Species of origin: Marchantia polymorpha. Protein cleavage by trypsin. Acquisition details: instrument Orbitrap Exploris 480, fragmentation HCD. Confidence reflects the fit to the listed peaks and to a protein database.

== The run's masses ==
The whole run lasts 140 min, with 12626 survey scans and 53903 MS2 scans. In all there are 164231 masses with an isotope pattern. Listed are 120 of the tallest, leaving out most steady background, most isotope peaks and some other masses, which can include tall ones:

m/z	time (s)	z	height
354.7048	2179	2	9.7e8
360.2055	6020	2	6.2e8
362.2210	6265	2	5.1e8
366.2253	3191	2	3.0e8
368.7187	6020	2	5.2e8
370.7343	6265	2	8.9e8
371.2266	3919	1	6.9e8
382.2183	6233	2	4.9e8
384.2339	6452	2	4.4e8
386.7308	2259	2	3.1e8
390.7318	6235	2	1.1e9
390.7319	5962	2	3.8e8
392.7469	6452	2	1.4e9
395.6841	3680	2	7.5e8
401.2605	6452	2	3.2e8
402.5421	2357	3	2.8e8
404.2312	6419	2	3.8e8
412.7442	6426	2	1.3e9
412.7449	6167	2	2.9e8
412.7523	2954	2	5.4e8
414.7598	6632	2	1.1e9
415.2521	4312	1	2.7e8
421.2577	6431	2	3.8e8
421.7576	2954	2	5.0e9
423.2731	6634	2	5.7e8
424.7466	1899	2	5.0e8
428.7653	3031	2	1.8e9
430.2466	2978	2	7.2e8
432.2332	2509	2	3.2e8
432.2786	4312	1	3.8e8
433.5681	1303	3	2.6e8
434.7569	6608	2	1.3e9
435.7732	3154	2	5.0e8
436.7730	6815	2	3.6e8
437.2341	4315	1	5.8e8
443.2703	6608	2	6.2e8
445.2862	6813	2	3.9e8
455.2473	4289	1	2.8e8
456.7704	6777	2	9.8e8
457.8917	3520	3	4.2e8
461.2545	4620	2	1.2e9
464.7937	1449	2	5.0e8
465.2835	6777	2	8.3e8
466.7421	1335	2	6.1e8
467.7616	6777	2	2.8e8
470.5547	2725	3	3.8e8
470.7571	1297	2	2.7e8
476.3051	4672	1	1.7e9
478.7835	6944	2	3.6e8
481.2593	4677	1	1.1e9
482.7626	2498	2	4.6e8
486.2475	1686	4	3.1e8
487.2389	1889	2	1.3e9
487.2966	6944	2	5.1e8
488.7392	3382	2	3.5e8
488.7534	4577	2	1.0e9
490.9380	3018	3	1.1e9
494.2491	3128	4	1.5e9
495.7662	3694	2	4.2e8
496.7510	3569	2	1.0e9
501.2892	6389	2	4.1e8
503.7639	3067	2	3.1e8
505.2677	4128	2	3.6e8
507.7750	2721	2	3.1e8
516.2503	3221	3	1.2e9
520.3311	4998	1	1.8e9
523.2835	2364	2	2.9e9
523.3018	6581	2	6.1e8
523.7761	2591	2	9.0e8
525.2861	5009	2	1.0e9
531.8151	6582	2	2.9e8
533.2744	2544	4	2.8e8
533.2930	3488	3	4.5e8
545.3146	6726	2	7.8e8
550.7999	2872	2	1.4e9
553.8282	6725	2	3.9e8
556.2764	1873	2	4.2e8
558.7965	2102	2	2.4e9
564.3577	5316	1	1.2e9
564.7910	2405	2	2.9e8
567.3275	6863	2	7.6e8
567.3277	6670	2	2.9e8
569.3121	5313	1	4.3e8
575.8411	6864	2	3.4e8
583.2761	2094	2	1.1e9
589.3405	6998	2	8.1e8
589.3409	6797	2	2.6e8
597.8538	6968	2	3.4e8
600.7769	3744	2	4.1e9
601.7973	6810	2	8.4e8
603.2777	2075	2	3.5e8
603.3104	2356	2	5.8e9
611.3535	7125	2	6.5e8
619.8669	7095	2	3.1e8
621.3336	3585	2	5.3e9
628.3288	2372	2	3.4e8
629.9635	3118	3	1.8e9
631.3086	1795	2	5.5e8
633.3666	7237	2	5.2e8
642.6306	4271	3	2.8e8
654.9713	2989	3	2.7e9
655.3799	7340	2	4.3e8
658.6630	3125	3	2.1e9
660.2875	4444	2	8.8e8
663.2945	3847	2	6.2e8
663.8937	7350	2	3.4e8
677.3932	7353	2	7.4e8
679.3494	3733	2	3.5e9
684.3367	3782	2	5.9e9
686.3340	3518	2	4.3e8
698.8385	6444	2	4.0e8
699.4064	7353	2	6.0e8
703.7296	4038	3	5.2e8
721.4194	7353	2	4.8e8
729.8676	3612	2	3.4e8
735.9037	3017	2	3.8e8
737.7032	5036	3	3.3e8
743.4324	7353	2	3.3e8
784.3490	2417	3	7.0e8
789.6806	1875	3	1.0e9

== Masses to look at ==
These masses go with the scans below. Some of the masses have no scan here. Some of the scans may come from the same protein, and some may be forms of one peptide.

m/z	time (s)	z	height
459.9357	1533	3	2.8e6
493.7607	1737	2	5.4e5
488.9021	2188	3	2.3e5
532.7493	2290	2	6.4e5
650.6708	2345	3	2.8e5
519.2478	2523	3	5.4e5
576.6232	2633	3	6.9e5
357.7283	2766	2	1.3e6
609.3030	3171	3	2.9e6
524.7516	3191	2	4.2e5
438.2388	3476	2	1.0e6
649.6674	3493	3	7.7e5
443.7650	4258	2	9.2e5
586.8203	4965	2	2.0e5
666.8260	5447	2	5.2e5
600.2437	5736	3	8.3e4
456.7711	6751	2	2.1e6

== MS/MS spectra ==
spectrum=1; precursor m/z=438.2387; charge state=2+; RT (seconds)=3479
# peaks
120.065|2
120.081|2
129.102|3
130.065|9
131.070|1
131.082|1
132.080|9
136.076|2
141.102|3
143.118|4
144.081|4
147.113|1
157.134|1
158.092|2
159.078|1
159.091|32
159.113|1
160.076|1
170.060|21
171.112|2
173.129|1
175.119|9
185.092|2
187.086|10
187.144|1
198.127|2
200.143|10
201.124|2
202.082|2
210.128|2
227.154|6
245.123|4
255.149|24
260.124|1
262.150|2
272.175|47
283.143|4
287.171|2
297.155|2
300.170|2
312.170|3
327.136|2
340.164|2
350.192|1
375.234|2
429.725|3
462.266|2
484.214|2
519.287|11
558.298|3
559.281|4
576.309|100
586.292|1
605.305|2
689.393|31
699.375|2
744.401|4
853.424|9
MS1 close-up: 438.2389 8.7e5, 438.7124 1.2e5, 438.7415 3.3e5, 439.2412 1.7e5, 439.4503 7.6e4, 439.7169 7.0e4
Peak identities:
| m/z | ion |
|---|---|
| 143.12 | int. IG-CO |
| 158.09 | y1-NH3 |
| 159.09 | immonium W |
| 171.11 | int. IG |
| 173.13 | int. SL-CO |
| 175.12 | y1 |
| 201.12 | int. SL |
| 202.08 | int. GGS |
| 245.12 | y2-NH3 |
| 262.15 | y2 |
| 272.18 | a2 |
| 300.17 | b2 |
| 375.23 | y3 |
| 429.73 | precursor-NH3++ |
| 462.27 | y4 |
| 519.29 | y5 |
| 558.30 | y6-H2O |
| 559.28 | y6-NH3 |
| 576.31 | y6 |
| 689.39 | y7 |
Sequences that fit:
- WIGGSLSR: 0.99
From: AAA+ ATPase domain-containing protein (AXG93_1783s1130, A0A176VC03)

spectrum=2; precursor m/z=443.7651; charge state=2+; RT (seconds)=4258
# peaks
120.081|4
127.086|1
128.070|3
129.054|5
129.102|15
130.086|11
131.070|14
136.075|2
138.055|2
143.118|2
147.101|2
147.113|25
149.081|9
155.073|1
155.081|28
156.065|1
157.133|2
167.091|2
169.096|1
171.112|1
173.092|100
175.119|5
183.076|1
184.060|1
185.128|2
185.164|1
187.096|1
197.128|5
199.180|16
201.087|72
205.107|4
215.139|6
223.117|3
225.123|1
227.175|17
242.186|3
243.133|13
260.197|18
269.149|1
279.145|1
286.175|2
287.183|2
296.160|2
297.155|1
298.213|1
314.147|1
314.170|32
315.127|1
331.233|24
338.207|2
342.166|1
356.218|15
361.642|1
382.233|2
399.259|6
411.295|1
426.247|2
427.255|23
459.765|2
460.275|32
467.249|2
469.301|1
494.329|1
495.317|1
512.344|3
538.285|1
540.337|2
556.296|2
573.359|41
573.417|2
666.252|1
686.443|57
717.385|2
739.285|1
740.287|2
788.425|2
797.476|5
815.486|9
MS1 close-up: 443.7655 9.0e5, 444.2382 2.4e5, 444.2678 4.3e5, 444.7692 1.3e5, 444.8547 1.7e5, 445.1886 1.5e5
Peak identities:
| m/z | ion |
|---|---|
| 129.10 | y1-H2O |
| 130.09 | y1-NH3 |
| 147.11 | y1 |
| 157.13 | int. AL-CO |
| 173.09 | a2 |
| 183.08 | b2-H2O |
| 185.13 | int. AL |
| 199.18 | int. LL-CO |
| 201.09 | b2 |
| 215.14 | int. EL-CO |
| 225.12 | int. EL-H2O |
| 227.18 | int. LL |
| 242.19 | y2-H2O |
| 243.13 | int. EL |
| 260.20 | y2 |
| 286.18 | a3 |
| 287.18 | y5++ |
| 296.16 | b3-H2O |
| 314.17 | b3 |
| 331.23 | y3 |
| 338.21 | int. ELL-H2O |
| 356.22 | int. ELL |
| 399.26 | a4 |
| 427.26 | b4 |
| 460.28 | y4 |
| 538.29 | b5-H2O |
| 556.30 | b5 |
| 573.36 | y5 |
| 686.44 | y6 |
| 797.48 | y7-H2O |
| 815.49 | y7 |
Sequences that fit:
- AELLEALK: 0.99
From: AAA+ ATPase domain-containing protein (AXG93_1783s1130, A0A176VC03)

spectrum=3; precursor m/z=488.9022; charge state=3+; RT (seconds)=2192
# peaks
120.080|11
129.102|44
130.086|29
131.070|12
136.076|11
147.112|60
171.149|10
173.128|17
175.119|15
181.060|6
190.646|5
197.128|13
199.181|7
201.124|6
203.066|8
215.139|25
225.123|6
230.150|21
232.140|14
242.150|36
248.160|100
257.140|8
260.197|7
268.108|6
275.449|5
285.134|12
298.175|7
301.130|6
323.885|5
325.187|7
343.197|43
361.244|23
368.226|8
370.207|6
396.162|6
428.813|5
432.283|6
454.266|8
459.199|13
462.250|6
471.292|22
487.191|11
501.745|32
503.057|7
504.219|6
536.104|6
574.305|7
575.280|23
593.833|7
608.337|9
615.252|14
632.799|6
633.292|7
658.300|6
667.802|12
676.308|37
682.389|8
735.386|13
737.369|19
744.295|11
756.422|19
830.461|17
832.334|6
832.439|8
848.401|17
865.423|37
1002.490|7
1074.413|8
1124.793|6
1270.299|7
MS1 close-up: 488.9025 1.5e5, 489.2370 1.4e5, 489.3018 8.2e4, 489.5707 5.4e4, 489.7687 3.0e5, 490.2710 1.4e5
Peak identities:
| m/z | ion |
|---|---|
| 120.08 | immonium F |
| 129.10 | y1-H2O |
| 130.09 | y1-NH3 |
| 147.11 | y1 |
| 173.13 | a2 |
| 201.12 | b2 |
| 260.20 | y2 |
| 487.19 | int. SDFH |
| 501.75 | y9++ |
| 575.28 | y10++ |
| 632.80 | y11++ |
| 667.80 | y12-NH3++ |
| 676.31 | y12++ |
| 737.37 | y7 |
| 848.40 | y8-NH3 |
| 865.42 | y8 |
| 1002.49 | y9 |
Sequences that fit:
- ISDFHQESSSSLK: 0.99
From: FAT domain-containing protein (AXG93_1783s1070, A0A176VBU2)

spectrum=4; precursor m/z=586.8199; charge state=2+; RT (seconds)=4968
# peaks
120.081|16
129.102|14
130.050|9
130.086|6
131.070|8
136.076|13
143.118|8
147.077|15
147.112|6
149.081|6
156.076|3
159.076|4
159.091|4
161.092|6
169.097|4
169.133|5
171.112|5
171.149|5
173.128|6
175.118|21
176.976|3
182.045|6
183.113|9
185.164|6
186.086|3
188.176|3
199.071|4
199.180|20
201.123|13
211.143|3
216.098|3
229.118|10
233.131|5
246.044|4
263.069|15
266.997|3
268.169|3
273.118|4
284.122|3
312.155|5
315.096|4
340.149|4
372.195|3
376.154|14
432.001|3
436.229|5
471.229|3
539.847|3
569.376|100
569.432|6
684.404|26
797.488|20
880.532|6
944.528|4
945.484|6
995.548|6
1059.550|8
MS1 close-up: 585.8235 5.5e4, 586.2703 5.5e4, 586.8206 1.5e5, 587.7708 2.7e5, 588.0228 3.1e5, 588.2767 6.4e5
Peak identities:
| m/z | ion |
|---|---|
| 169.10 | int. PA |
| 175.12 | y1 |
| 201.12 | a2 |
| 229.12 | b2 |
| 263.07 | int. DM[+15.9949] |
| 284.12 | int. DPA |
| 312.16 | b3-CH4SO |
| 376.15 | b3 |
| 471.23 | b4-H2O |
| 569.38 | y5 |
| 684.40 | y6 |
| 797.49 | y7 |
| 944.53 | y8 |
| 995.55 | y9-CH4SO |
| 1059.55 | y9 |
Sequences that fit:
- LDM[+15.9949]LDPALLR: 0.99
From: AAA+ ATPase domain-containing protein (AXG93_1783s1130, A0A176VC03)

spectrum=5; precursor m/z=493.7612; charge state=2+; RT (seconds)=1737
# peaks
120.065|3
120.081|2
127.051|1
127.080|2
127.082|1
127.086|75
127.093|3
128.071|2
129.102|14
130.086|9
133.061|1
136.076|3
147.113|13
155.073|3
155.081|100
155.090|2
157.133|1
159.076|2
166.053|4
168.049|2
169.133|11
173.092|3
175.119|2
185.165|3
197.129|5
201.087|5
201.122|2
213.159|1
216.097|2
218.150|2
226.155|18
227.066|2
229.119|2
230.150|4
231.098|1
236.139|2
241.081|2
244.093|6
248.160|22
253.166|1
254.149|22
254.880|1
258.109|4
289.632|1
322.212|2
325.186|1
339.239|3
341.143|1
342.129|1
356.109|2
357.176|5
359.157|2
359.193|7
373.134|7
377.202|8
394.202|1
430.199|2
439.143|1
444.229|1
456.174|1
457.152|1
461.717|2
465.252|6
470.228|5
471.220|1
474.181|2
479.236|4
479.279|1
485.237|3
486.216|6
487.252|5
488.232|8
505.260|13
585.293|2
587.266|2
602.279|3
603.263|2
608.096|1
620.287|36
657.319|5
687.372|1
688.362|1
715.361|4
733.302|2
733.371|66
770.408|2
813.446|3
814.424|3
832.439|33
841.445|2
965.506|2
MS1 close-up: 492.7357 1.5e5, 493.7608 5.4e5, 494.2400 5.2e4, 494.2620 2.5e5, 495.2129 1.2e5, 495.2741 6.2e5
Peak identities:
| m/z | ion |
|---|---|
| 127.09 | a2 |
| 129.10 | y1-H2O |
| 130.09 | y1-NH3 |
| 147.11 | y1 |
| 155.08 | b2 |
| 169.13 | int. PV-CO |
| 185.17 | int. VI-CO |
| 197.13 | int. PV |
| 201.12 | int. ID-CO |
| 213.16 | int. VI |
| 216.10 | int. DQ-CO |
| 226.16 | a3 |
| 229.12 | int. ID |
| 230.15 | y2-H2O |
| 231.10 | int. ET |
| 236.14 | b3-H2O |
| 244.09 | int. DQ |
| 248.16 | y2 |
| 254.15 | b3 |
| 258.11 | int. QE |
| 341.14 | int. QET-H2O |
| 357.18 | int. IDQ |
| 359.16 | int. QET |
| 359.19 | y3-H2O |
| 373.13 | int. DQE |
| 377.20 | y3 |
| 465.25 | y8++ |
| 474.18 | int. DQET |
| 486.22 | int. IDQE |
| 487.25 | y4-H2O |
| 488.23 | y4-NH3 |
| 505.26 | y4 |
| 602.28 | y5-H2O |
| 603.26 | y5-NH3 |
| 620.29 | y5 |
| 715.36 | y6-H2O |
| 733.37 | y6 |
| 814.42 | y7-H2O |
| 832.44 | y7 |
Sequences that fit:
- GPVIDQETK: 0.99
From: AAA+ ATPase domain-containing protein (AXG93_312s1050, A0A176W931)

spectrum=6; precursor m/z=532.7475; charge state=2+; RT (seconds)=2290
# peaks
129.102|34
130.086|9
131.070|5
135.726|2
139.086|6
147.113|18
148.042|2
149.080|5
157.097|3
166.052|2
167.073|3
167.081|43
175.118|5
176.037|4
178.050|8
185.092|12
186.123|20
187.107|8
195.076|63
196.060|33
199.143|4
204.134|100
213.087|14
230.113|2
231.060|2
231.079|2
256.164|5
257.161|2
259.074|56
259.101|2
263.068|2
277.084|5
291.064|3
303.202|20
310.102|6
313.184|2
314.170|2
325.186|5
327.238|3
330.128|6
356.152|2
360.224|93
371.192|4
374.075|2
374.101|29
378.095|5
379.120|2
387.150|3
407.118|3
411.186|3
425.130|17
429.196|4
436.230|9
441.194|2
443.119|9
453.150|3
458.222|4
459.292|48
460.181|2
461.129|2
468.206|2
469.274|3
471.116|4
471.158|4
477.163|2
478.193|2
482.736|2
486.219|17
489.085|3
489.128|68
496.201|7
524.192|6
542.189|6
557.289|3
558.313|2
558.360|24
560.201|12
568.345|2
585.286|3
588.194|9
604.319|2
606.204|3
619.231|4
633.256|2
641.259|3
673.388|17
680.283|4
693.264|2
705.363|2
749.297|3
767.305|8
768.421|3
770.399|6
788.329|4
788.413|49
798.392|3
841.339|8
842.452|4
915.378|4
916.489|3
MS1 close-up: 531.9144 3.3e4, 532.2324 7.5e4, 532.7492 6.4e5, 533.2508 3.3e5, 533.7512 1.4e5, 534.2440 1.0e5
Peak identities:
| m/z | ion |
|---|---|
| 129.10 | y1-H2O |
| 130.09 | y1-NH3 |
| 147.11 | y1 |
| 157.10 | int. VG |
| 186.12 | y2-H2O |
| 187.11 | y2-NH3 |
| 199.14 | int. VV |
| 204.13 | y2 |
| 213.09 | b2-CH4SO |
| 231.06 | int. DD |
| 256.16 | int. VVG |
| 259.07 | b2-H2O |
| 263.07 | int. M[+15.9949]D |
| 277.08 | b2 |
| 303.20 | y3 |
| 313.18 | int. VGVG |
| 314.17 | int. DVV |
| 330.13 | int. DDV |
| 360.22 | y4 |
| 371.19 | int. DVVG |
| 374.10 | b3-H2O |
| 378.10 | int. M[+15.9949]DD |
| 429.20 | int. DDVV |
| 459.29 | y5 |
| 477.16 | int. M[+15.9949]DDV |
| 489.13 | b4-H2O |
| 558.36 | y6 |
| 588.19 | b5-H2O |
| 606.20 | b5 |
| 673.39 | y7 |
| 770.40 | y8-H2O |
| 788.41 | y8 |
Sequences that fit:
- EM[+15.9949]DDVVGVGK: 0.99
From: Cytochrome P450 (AXG93_4689s1550, A0A176WKJ1)

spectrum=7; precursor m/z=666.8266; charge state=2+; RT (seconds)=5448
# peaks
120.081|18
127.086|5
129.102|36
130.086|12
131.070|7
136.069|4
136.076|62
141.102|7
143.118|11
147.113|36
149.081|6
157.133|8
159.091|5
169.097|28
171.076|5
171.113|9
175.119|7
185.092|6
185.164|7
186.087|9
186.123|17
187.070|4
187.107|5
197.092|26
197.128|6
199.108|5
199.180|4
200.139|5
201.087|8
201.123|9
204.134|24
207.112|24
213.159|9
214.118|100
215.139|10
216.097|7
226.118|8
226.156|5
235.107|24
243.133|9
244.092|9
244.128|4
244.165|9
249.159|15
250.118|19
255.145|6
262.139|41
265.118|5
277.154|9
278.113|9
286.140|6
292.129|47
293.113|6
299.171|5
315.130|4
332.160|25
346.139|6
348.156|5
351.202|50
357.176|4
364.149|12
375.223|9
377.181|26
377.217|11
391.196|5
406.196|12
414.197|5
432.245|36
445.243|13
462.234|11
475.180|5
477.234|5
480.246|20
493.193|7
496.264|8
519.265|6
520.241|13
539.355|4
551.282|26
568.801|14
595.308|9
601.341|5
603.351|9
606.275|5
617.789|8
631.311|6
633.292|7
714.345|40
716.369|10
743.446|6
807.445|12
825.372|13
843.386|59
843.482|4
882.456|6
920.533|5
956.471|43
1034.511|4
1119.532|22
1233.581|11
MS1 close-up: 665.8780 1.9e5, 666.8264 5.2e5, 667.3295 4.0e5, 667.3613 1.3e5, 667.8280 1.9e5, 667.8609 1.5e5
Peak identities:
| m/z | ion |
|---|---|
| 120.08 | immonium F |
| 129.10 | y1-H2O |
| 130.09 | y1-NH3 |
| 136.08 | immonium Y |
| 147.11 | y1 |
| 186.12 | a2 |
| 187.11 | y2-NH3 |
| 197.09 | b2-NH3 |
| 201.09 | int. AE |
| 204.13 | y2 |
| 207.11 | int. YA-CO |
| 214.12 | b2 |
| 215.14 | int. LE-CO |
| 235.11 | int. YA |
| 243.13 | int. LE |
| 249.16 | int. YL-CO |
| 250.12 | int. NY-CO |
| 265.12 | int. EY-CO |
| 277.15 | int. YL |
| 278.11 | int. NY |
| 293.11 | int. EY |
| 346.14 | int. EYA-H2O |
| 348.16 | int. AEF |
| 351.20 | y3 |
| 364.15 | int. EYA |
| 377.18 | b3 |
| 391.20 | int. NYL |
| 406.20 | int. YLE |
| 462.23 | y4-H2O |
| 477.23 | int. LEYA |
| 480.25 | y4 |
| 493.19 | int. EYAE |
| 520.24 | int. NYLE |
| 551.28 | y5 |
| 714.35 | y6 |
| 825.37 | y7-H2O |
| 843.39 | y7 |
| 956.47 | y8 |
| 1119.53 | y9 |
| 1233.58 | y10 |
Sequences that fit:
- VNYLEYAEFGK: 0.99
From: AAA+ ATPase domain-containing protein (AXG93_1783s1130, A0A176VC03)

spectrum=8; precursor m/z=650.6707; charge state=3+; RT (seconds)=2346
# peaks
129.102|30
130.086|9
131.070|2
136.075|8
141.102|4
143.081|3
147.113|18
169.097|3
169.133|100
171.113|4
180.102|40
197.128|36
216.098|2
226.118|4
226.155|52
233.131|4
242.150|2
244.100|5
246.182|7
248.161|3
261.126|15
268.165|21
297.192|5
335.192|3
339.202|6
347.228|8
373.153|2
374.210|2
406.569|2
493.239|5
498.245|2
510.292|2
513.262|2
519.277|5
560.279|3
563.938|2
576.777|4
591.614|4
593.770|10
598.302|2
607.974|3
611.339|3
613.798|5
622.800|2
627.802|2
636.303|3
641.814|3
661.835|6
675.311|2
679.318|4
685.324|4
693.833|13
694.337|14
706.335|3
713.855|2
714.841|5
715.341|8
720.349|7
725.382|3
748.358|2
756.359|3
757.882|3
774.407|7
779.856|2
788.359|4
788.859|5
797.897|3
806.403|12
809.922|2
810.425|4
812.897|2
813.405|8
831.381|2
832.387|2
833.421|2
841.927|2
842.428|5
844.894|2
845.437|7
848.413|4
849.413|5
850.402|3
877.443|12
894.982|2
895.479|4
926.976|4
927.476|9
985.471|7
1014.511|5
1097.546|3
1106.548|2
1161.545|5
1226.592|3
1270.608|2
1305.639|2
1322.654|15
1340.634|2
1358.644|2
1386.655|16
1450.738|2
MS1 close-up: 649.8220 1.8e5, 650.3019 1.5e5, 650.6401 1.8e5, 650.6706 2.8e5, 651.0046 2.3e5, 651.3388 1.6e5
Peak identities:
| m/z | ion |
|---|---|
| 129.10 | y1-H2O |
| 130.09 | y1-NH3 |
| 136.08 | immonium Y |
| 141.10 | int. AP-CO |
| 143.08 | int. AA |
| 147.11 | y1 |
| 169.10 | int. AP |
| 169.13 | a2 |
| 171.11 | int. VA |
| 197.13 | b2 |
| 216.10 | int. TN |
| 226.12 | int. PQ |
| 226.16 | int. PK |
| 242.15 | int. VAA |
| 246.18 | y2 |
| 268.17 | b3 |
| 297.19 | int. APK |
| 339.20 | b4 |
| 347.23 | y3 |
| 373.15 | int. PQM[+15.9949] |
| 510.29 | y4 |
| 598.30 | int. PKPQM[+15.9949] |
| 611.34 | y5 |
| 636.30 | y11-H2O++ |
| 661.84 | y12-CH4SO++ |
| 685.32 | y12-NH3++ |
| 693.83 | y12++ |
| 694.34 | y12++ 13C |
| 725.38 | y6 |
| 757.88 | y13++ |
| 774.41 | y14-CH4SO++ |
| 797.90 | y14-NH3++ |
| 806.40 | y14++ |
| 809.92 | y15-CH4SO++ |
| 810.43 | y15-CH4SO++ 13C |
| 841.93 | y15++ |
| 877.44 | y16++ |
| 894.98 | y17-CH4SO++ |
| 895.48 | y17-CH4SO++ 13C |
| 926.98 | y17++ |
| 927.48 | y8 |
| 1014.51 | y9 |
| 1097.55 | y10-CH4SO |
| 1161.55 | y10 |
| 1322.65 | y12-CH4SO |
| 1386.66 | y12 |
Sequences that fit:
- PVAAPKPQM[+15.9949]STTNTYTVK: 0.99
From: Protein kinase domain-containing protein (AXG93_4751s1060, A0A176VFW1)

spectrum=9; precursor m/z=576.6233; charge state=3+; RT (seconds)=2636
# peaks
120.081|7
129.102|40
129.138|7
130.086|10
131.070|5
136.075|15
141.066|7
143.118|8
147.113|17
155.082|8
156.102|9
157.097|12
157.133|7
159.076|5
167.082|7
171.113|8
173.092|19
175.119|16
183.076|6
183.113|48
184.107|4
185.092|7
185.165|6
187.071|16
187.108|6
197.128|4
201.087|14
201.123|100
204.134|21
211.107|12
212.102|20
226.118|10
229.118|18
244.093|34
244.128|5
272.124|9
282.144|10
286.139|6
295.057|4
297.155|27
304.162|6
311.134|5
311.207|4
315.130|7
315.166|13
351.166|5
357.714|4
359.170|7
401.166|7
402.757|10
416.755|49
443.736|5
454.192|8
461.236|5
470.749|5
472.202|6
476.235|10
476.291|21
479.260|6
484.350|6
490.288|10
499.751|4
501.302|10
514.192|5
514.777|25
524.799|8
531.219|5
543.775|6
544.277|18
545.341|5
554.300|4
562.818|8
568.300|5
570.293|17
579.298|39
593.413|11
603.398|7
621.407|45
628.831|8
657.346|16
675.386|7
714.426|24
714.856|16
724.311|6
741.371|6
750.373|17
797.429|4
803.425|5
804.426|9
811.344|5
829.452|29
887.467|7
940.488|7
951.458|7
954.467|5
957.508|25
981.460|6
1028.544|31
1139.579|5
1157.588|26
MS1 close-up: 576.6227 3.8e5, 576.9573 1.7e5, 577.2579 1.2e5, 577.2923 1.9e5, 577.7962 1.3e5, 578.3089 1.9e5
Peak identities:
| m/z | ion |
|---|---|
| 129.10 | y1-H2O |
| 130.09 | y1-NH3 |
| 143.12 | int. VA-CO |
| 147.11 | y1 |
| 157.10 | int. GV |
| 159.08 | int. AD-CO |
| 167.08 | int. PS-H2O |
| 171.11 | int. VA |
| 173.09 | int. EA-CO |
| 183.08 | int. EA-H2O |
| 185.09 | int. PS |
| 187.07 | int. AD |
| 187.11 | y2-NH3 |
| 201.09 | int. EA |
| 201.12 | a2 |
| 204.13 | y2 |
| 211.11 | b2-H2O |
| 229.12 | b2 |
| 244.09 | int. QD |
| 272.12 | int. DGV |
| 282.14 | b3-H2O |
| 286.14 | int. VAD |
| 315.13 | int. AQD |
| 357.71 | y7++ |
| 401.17 | int. DGVE |
| 454.19 | b5-H2O |
| 470.75 | y9-NH3++ |
| 472.20 | b5 |
| 479.26 | y9++ |
| 501.30 | y5 |
| 514.78 | y10++ |
| 570.29 | y11-H2O++ |
| 579.30 | y11++ |
| 628.83 | y12++ |
| 657.35 | y13++ |
| 714.43 | y7 |
| 714.86 | y14++ |
| 741.37 | y15-H2O++ |
| 750.37 | y15++ |
| 829.45 | y8 |
| 940.49 | y9-NH3 |
| 957.51 | y9 |
| 1028.54 | y10 |
| 1139.58 | y11-H2O |
| 1157.59 | y11 |
Sequences that fit:
- EVADGVEAQDGRPSIGK: 0.99
From: Long-chain-fatty-acid--CoA ligase (Mp_7g01380, A0AAF6BV11)

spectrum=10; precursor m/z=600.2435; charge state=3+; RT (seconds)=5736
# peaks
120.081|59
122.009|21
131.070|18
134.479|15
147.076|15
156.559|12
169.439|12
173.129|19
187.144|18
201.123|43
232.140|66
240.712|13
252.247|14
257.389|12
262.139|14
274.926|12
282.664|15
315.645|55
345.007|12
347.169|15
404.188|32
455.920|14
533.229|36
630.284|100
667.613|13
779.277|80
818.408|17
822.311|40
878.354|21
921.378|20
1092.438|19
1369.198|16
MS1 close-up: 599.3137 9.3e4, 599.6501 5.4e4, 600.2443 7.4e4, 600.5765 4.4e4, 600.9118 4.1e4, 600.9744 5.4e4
Peak identities: nothing assigned
Sequences that fit: not identified

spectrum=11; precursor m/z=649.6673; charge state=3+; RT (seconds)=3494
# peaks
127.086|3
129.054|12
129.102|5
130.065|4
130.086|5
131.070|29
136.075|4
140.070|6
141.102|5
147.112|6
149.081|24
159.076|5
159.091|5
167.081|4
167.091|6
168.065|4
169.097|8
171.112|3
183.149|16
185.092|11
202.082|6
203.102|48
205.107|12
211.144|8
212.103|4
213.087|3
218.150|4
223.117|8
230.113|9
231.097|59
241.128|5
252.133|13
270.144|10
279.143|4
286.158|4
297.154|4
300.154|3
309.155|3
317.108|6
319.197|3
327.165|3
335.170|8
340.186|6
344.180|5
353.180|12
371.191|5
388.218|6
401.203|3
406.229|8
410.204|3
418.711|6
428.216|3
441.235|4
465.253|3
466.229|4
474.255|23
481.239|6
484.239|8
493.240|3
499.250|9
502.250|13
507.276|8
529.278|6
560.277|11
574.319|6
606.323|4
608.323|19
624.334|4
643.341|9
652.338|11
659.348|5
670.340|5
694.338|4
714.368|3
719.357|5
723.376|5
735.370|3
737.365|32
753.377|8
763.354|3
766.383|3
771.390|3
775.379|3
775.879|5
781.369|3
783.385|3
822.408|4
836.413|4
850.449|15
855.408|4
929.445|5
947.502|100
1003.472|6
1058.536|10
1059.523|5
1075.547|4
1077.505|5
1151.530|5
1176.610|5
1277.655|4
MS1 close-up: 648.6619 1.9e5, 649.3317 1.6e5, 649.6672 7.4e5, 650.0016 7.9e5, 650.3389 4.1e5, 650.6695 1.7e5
Peak identities:
| m/z | ion |
|---|---|
| 129.10 | y1-H2O |
| 130.09 | y1-NH3 |
| 141.10 | int. PA-CO |
| 147.11 | y1 |
| 159.08 | int. GT |
| 169.10 | int. PA |
| 171.11 | int. IG |
| 183.15 | int. PL-CO |
| 203.10 | a2 |
| 211.14 | int. PL |
| 212.10 | int. TQ-H2O |
| 213.09 | b2-H2O |
| 218.15 | y2 |
| 230.11 | int. TQ |
| 231.10 | b2 |
| 252.13 | int. TPA-H2O |
| 270.14 | int. TPA |
| 300.15 | int. EIG |
| 309.16 | int. TQP-H2O |
| 319.20 | y3 |
| 327.17 | int. TQP |
| 340.19 | int. PLE |
| 344.18 | b3 |
| 371.19 | int. TPAT |
| 388.22 | y4-H2O |
| 401.20 | b4 |
| 406.23 | y4 |
| 428.22 | int. TTQP |
| 441.24 | int. PLET |
| 465.25 | y9-H2O++ |
| 474.26 | y9++ |
| 484.24 | b5-H2O |
| 499.25 | int. PATTQ |
| 502.25 | b5 |
| 507.28 | y5 |
| 529.28 | y10-H2O++ |
| 608.32 | y6 |
| 670.34 | b7 |
| 714.37 | y14-H2O++ |
| 719.36 | y7-H2O |
| 723.38 | y14++ |
| 737.37 | y7 |
| 753.38 | b8-H2O |
| 771.39 | b8 |
| 850.45 | y8 |
| 947.50 | y9 |
| 1058.54 | y10-NH3 |
| 1176.61 | y11 |
| 1277.66 | y12 |
Sequences that fit:
- TEIGTPATTQPLETTSTAK: 0.99
From: Protein kinase domain-containing protein (AXG93_4751s1060, A0A176VFW1)

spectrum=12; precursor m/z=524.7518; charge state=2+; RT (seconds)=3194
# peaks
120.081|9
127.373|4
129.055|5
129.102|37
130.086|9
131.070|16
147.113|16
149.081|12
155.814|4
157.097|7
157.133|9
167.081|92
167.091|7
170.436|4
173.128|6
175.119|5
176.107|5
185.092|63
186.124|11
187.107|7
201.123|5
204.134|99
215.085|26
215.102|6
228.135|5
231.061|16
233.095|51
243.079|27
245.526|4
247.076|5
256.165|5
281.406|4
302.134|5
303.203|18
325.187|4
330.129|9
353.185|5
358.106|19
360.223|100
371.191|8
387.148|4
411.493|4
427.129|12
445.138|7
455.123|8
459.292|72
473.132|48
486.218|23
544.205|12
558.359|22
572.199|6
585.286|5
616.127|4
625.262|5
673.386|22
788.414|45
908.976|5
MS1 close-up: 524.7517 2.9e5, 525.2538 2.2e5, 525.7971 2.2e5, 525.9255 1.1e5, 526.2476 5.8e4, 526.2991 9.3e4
Relative to scan 6, this peptide measures about 15.99 Da lighter. Recurring here: scan 6's y1, y2, y3, y4, y5, y6, y7 and y8.
Peak identities:
| m/z | ion |
|---|---|
| 129.10 | y1-H2O |
| 130.09 | y1-NH3 |
| 147.11 | y1 |
| 157.10 | int. VG |
| 186.12 | y2-H2O |
| 187.11 | y2-NH3 |
| 204.13 | y2 |
| 215.10 | int. DV |
| 231.06 | int. DD |
| 233.10 | a2 |
| 243.08 | b2-H2O |
| 247.08 | int. MD |
| 256.17 | int. VVG |
| 303.20 | y3 |
| 330.13 | int. DDV |
| 358.11 | b3-H2O |
| 360.22 | y4 |
| 371.19 | int. DVVG |
| 459.29 | y5 |
| 473.13 | b4-H2O |
| 558.36 | y6 |
| 572.20 | b5-H2O |
| 673.39 | y7 |
| 788.41 | y8 |
Sequences that fit:
- EMDDVVGVGK: 0.99
From: Cytochrome P450 (AXG93_4689s1550, A0A176WKJ1)

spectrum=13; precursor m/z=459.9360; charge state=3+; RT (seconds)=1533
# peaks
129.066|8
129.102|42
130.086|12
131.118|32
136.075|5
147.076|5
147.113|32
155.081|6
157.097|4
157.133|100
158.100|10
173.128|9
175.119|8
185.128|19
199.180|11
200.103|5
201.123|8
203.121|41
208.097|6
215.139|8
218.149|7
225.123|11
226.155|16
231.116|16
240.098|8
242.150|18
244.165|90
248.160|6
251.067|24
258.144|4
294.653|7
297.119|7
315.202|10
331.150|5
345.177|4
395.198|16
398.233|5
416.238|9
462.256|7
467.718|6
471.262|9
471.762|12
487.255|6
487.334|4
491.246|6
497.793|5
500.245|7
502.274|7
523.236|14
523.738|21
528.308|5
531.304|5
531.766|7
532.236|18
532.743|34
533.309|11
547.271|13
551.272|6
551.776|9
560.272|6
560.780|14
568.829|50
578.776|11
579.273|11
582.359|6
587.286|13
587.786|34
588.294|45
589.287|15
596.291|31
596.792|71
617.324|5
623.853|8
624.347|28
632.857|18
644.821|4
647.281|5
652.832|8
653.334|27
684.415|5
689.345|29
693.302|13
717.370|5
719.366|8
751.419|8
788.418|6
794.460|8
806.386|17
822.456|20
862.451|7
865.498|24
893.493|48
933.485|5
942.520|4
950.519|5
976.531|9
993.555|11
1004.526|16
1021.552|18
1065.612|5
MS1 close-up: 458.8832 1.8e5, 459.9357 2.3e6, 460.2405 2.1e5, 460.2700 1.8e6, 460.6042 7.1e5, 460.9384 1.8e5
Peak identities:
| m/z | ion |
|---|---|
| 129.10 | y1-H2O |
| 130.09 | y1-NH3 |
| 147.11 | y1 |
| 225.12 | b2-NH3 |
| 226.16 | y2-H2O |
| 242.15 | b2 |
| 244.17 | y2 |
| 315.20 | y3 |
| 497.79 | y9++ |
| 533.31 | y10++ |
| 568.83 | y11++ |
| 582.36 | y6 |
| 624.35 | y12-NH3++ |
| 632.86 | y12++ |
| 865.50 | a8 |
| 893.49 | b8 |
| 1065.61 | y10 |
Sequences that fit:
- IQAAQQRPVAAPK: 0.99
From: Protein kinase domain-containing protein (AXG93_4751s1060, A0A176VFW1)

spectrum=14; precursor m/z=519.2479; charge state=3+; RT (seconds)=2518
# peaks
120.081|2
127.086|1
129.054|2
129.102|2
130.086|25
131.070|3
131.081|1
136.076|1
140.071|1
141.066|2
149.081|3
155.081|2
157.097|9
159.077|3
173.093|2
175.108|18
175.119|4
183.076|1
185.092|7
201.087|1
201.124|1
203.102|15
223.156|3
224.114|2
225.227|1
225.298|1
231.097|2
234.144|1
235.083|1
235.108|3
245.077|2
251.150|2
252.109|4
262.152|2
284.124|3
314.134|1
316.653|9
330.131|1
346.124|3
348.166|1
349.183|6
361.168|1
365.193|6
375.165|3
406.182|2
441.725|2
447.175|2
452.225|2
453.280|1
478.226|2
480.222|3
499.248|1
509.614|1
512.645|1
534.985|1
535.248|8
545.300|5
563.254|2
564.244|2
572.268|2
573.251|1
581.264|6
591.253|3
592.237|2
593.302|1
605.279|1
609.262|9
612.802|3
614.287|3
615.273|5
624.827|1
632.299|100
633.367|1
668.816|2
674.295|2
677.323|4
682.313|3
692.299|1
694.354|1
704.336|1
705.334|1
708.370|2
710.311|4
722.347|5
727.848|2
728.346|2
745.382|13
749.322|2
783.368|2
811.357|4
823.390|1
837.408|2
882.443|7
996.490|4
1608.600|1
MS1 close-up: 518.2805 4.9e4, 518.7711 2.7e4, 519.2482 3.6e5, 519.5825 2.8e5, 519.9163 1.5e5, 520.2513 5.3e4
Peak identities:
| m/z | ion |
|---|---|
| 127.09 | int. PG-CO |
| 155.08 | int. PG |
| 175.11 | a2 |
| 175.12 | y1 |
| 185.09 | b2-H2O |
| 203.10 | b2 |
| 223.16 | int. HI-CO |
| 224.11 | int. NH-CO |
| 231.10 | int. TE |
| 245.08 | int. ED |
| 251.15 | int. HI |
| 252.11 | int. NH |
| 262.15 | y2 |
| 284.12 | int. PGE |
| 314.13 | b3-H2O |
| 316.65 | y6++ |
| 346.12 | int. TED |
| 349.18 | y3 |
| 365.19 | int. INH |
| 406.18 | b7++ |
| 441.73 | y8++ |
| 447.18 | b4 |
| 478.23 | y4 |
| 480.22 | int. DINH |
| 535.25 | y5 |
| 612.80 | y11++ |
| 614.29 | y6-H2O |
| 615.27 | y6-NH3 |
| 632.30 | y6 |
| 668.82 | y12-NH3++ |
| 674.30 | b6 |
| 677.32 | y12++ |
| 682.31 | b13-H2O++ |
| 727.85 | y13++ |
| 728.35 | y13++ 13C |
| 745.38 | y7 |
| 783.37 | a7 |
| 811.36 | b7 |
| 882.44 | y8 |
| 996.49 | y9 |
Sequences that fit:
- TTEDINHIPGESSR: 0.99
From: AAA+ ATPase domain-containing protein (AXG93_312s1050, A0A176W931)

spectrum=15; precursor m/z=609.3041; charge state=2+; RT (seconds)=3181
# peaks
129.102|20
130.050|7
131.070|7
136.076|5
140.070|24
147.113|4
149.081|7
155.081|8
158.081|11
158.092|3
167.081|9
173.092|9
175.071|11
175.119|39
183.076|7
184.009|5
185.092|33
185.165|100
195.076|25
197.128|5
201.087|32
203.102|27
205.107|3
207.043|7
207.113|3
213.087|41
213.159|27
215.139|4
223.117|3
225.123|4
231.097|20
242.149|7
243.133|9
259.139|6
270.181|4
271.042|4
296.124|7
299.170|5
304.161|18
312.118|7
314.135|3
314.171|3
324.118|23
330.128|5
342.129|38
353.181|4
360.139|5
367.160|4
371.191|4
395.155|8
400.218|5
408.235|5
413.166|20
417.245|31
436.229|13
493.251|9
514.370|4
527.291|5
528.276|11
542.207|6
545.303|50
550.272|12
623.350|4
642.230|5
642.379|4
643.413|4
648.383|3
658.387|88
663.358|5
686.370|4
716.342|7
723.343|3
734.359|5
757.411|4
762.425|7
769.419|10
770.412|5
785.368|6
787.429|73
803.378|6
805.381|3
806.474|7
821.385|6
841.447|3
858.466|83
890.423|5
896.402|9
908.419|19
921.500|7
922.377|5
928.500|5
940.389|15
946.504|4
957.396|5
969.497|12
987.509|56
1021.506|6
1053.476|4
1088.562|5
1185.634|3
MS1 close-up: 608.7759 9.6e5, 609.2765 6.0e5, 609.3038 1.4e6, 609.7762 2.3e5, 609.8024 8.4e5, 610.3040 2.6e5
Peak identities:
| m/z | ion |
|---|---|
| 158.09 | y1-NH3 |
| 173.09 | int. EA-CO |
| 175.12 | y1 |
| 183.08 | int. EA-H2O |
| 201.09 | int. EA |
| 203.10 | a2 |
| 213.09 | b2-H2O |
| 215.14 | int. EL-CO |
| 225.12 | int. EL-H2O |
| 231.10 | b2 |
| 242.15 | int. LQ |
| 243.13 | int. EL |
| 304.16 | y2 |
| 312.12 | int. EAE-H2O |
| 314.17 | int. AEL |
| 330.13 | int. EAE |
| 342.13 | b3-H2O |
| 353.18 | int. ELQ-H2O |
| 360.14 | b3 |
| 371.19 | int. ELQ |
| 400.22 | y3-NH3 |
| 413.17 | b4-H2O |
| 417.25 | y3 |
| 527.29 | y4-H2O |
| 528.28 | y4-NH3 |
| 542.21 | b5-H2O |
| 545.30 | y4 |
| 658.39 | y5 |
| 769.42 | y6-H2O |
| 787.43 | y6 |
| 841.45 | y7-NH3 |
| 858.47 | y7 |
| 969.50 | y8-H2O |
| 987.51 | y8 |
| 1088.56 | y9 |
Sequences that fit:
- ETEAELQLER: 0.99
From: AAA+ ATPase domain-containing protein (AXG93_1783s1130, A0A176VC03)

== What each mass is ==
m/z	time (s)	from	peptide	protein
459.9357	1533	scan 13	IQAAQQRPVAAPK	Protein kinase domain-containing protein (A0A176VFW1)
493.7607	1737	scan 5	GPVIDQETK	AAA+ ATPase domain-containing protein (A0A176W931)
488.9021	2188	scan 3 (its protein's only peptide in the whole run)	ISDFHQESSSSLK	FAT domain-containing protein (A0A176VBU2) (rests on one peptide)
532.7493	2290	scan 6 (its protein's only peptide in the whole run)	EM[+15.9949]DDVVGVGK	Cytochrome P450 (A0A176WKJ1) (rests on one peptide)
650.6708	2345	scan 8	PVAAPKPQM[+15.9949]STTNTYTVK	Protein kinase domain-containing protein (A0A176VFW1)
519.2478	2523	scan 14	TTEDINHIPGESSR	AAA+ ATPase domain-containing protein (A0A176W931)
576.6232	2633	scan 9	EVADGVEAQDGRPSIGK	Long-chain-fatty-acid--CoA ligase (A0AAF6BV11)
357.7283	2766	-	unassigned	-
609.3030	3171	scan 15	ETEAELQLER	AAA+ ATPase domain-containing protein (A0A176VC03)
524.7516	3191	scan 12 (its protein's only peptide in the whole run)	EMDDVVGVGK	Cytochrome P450 (A0A176WKJ1) (rests on one peptide)
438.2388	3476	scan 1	WIGGSLSR	AAA+ ATPase domain-containing protein (A0A176VC03)
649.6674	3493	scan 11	TEIGTPATTQPLETTSTAK	Protein kinase domain-containing protein (A0A176VFW1)
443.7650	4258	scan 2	AELLEALK	AAA+ ATPase domain-containing protein (A0A176VC03)
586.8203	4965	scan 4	LDM[+15.9949]LDPALLR	AAA+ ATPase domain-containing protein (A0A176VC03)
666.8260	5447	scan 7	VNYLEYAEFGK	AAA+ ATPase domain-containing protein (A0A176VC03)
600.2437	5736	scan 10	unassigned	-
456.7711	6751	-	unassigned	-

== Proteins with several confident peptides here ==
- Scans 1, 2, 4, 7 and 15: 5 peptides of AAA+ ATPase domain-containing protein (AXG93_1783s1130, A0A176VC03). These scans cover residues 92-99, 127-136, 190-200, 513-522 and 600-607 of its 898 residues.
- Scans 5 and 14: 2 peptides of AAA+ ATPase domain-containing protein (AXG93_312s1050, A0A176W931). These scans cover residues 160-173 and 213-221 of its 1040 residues.
- Scans 8, 11 and 13: 3 peptides of Protein kinase domain-containing protein (AXG93_4751s1060, A0A176VFW1). These scans cover residues 605-623 and 696-720 of its 834 residues.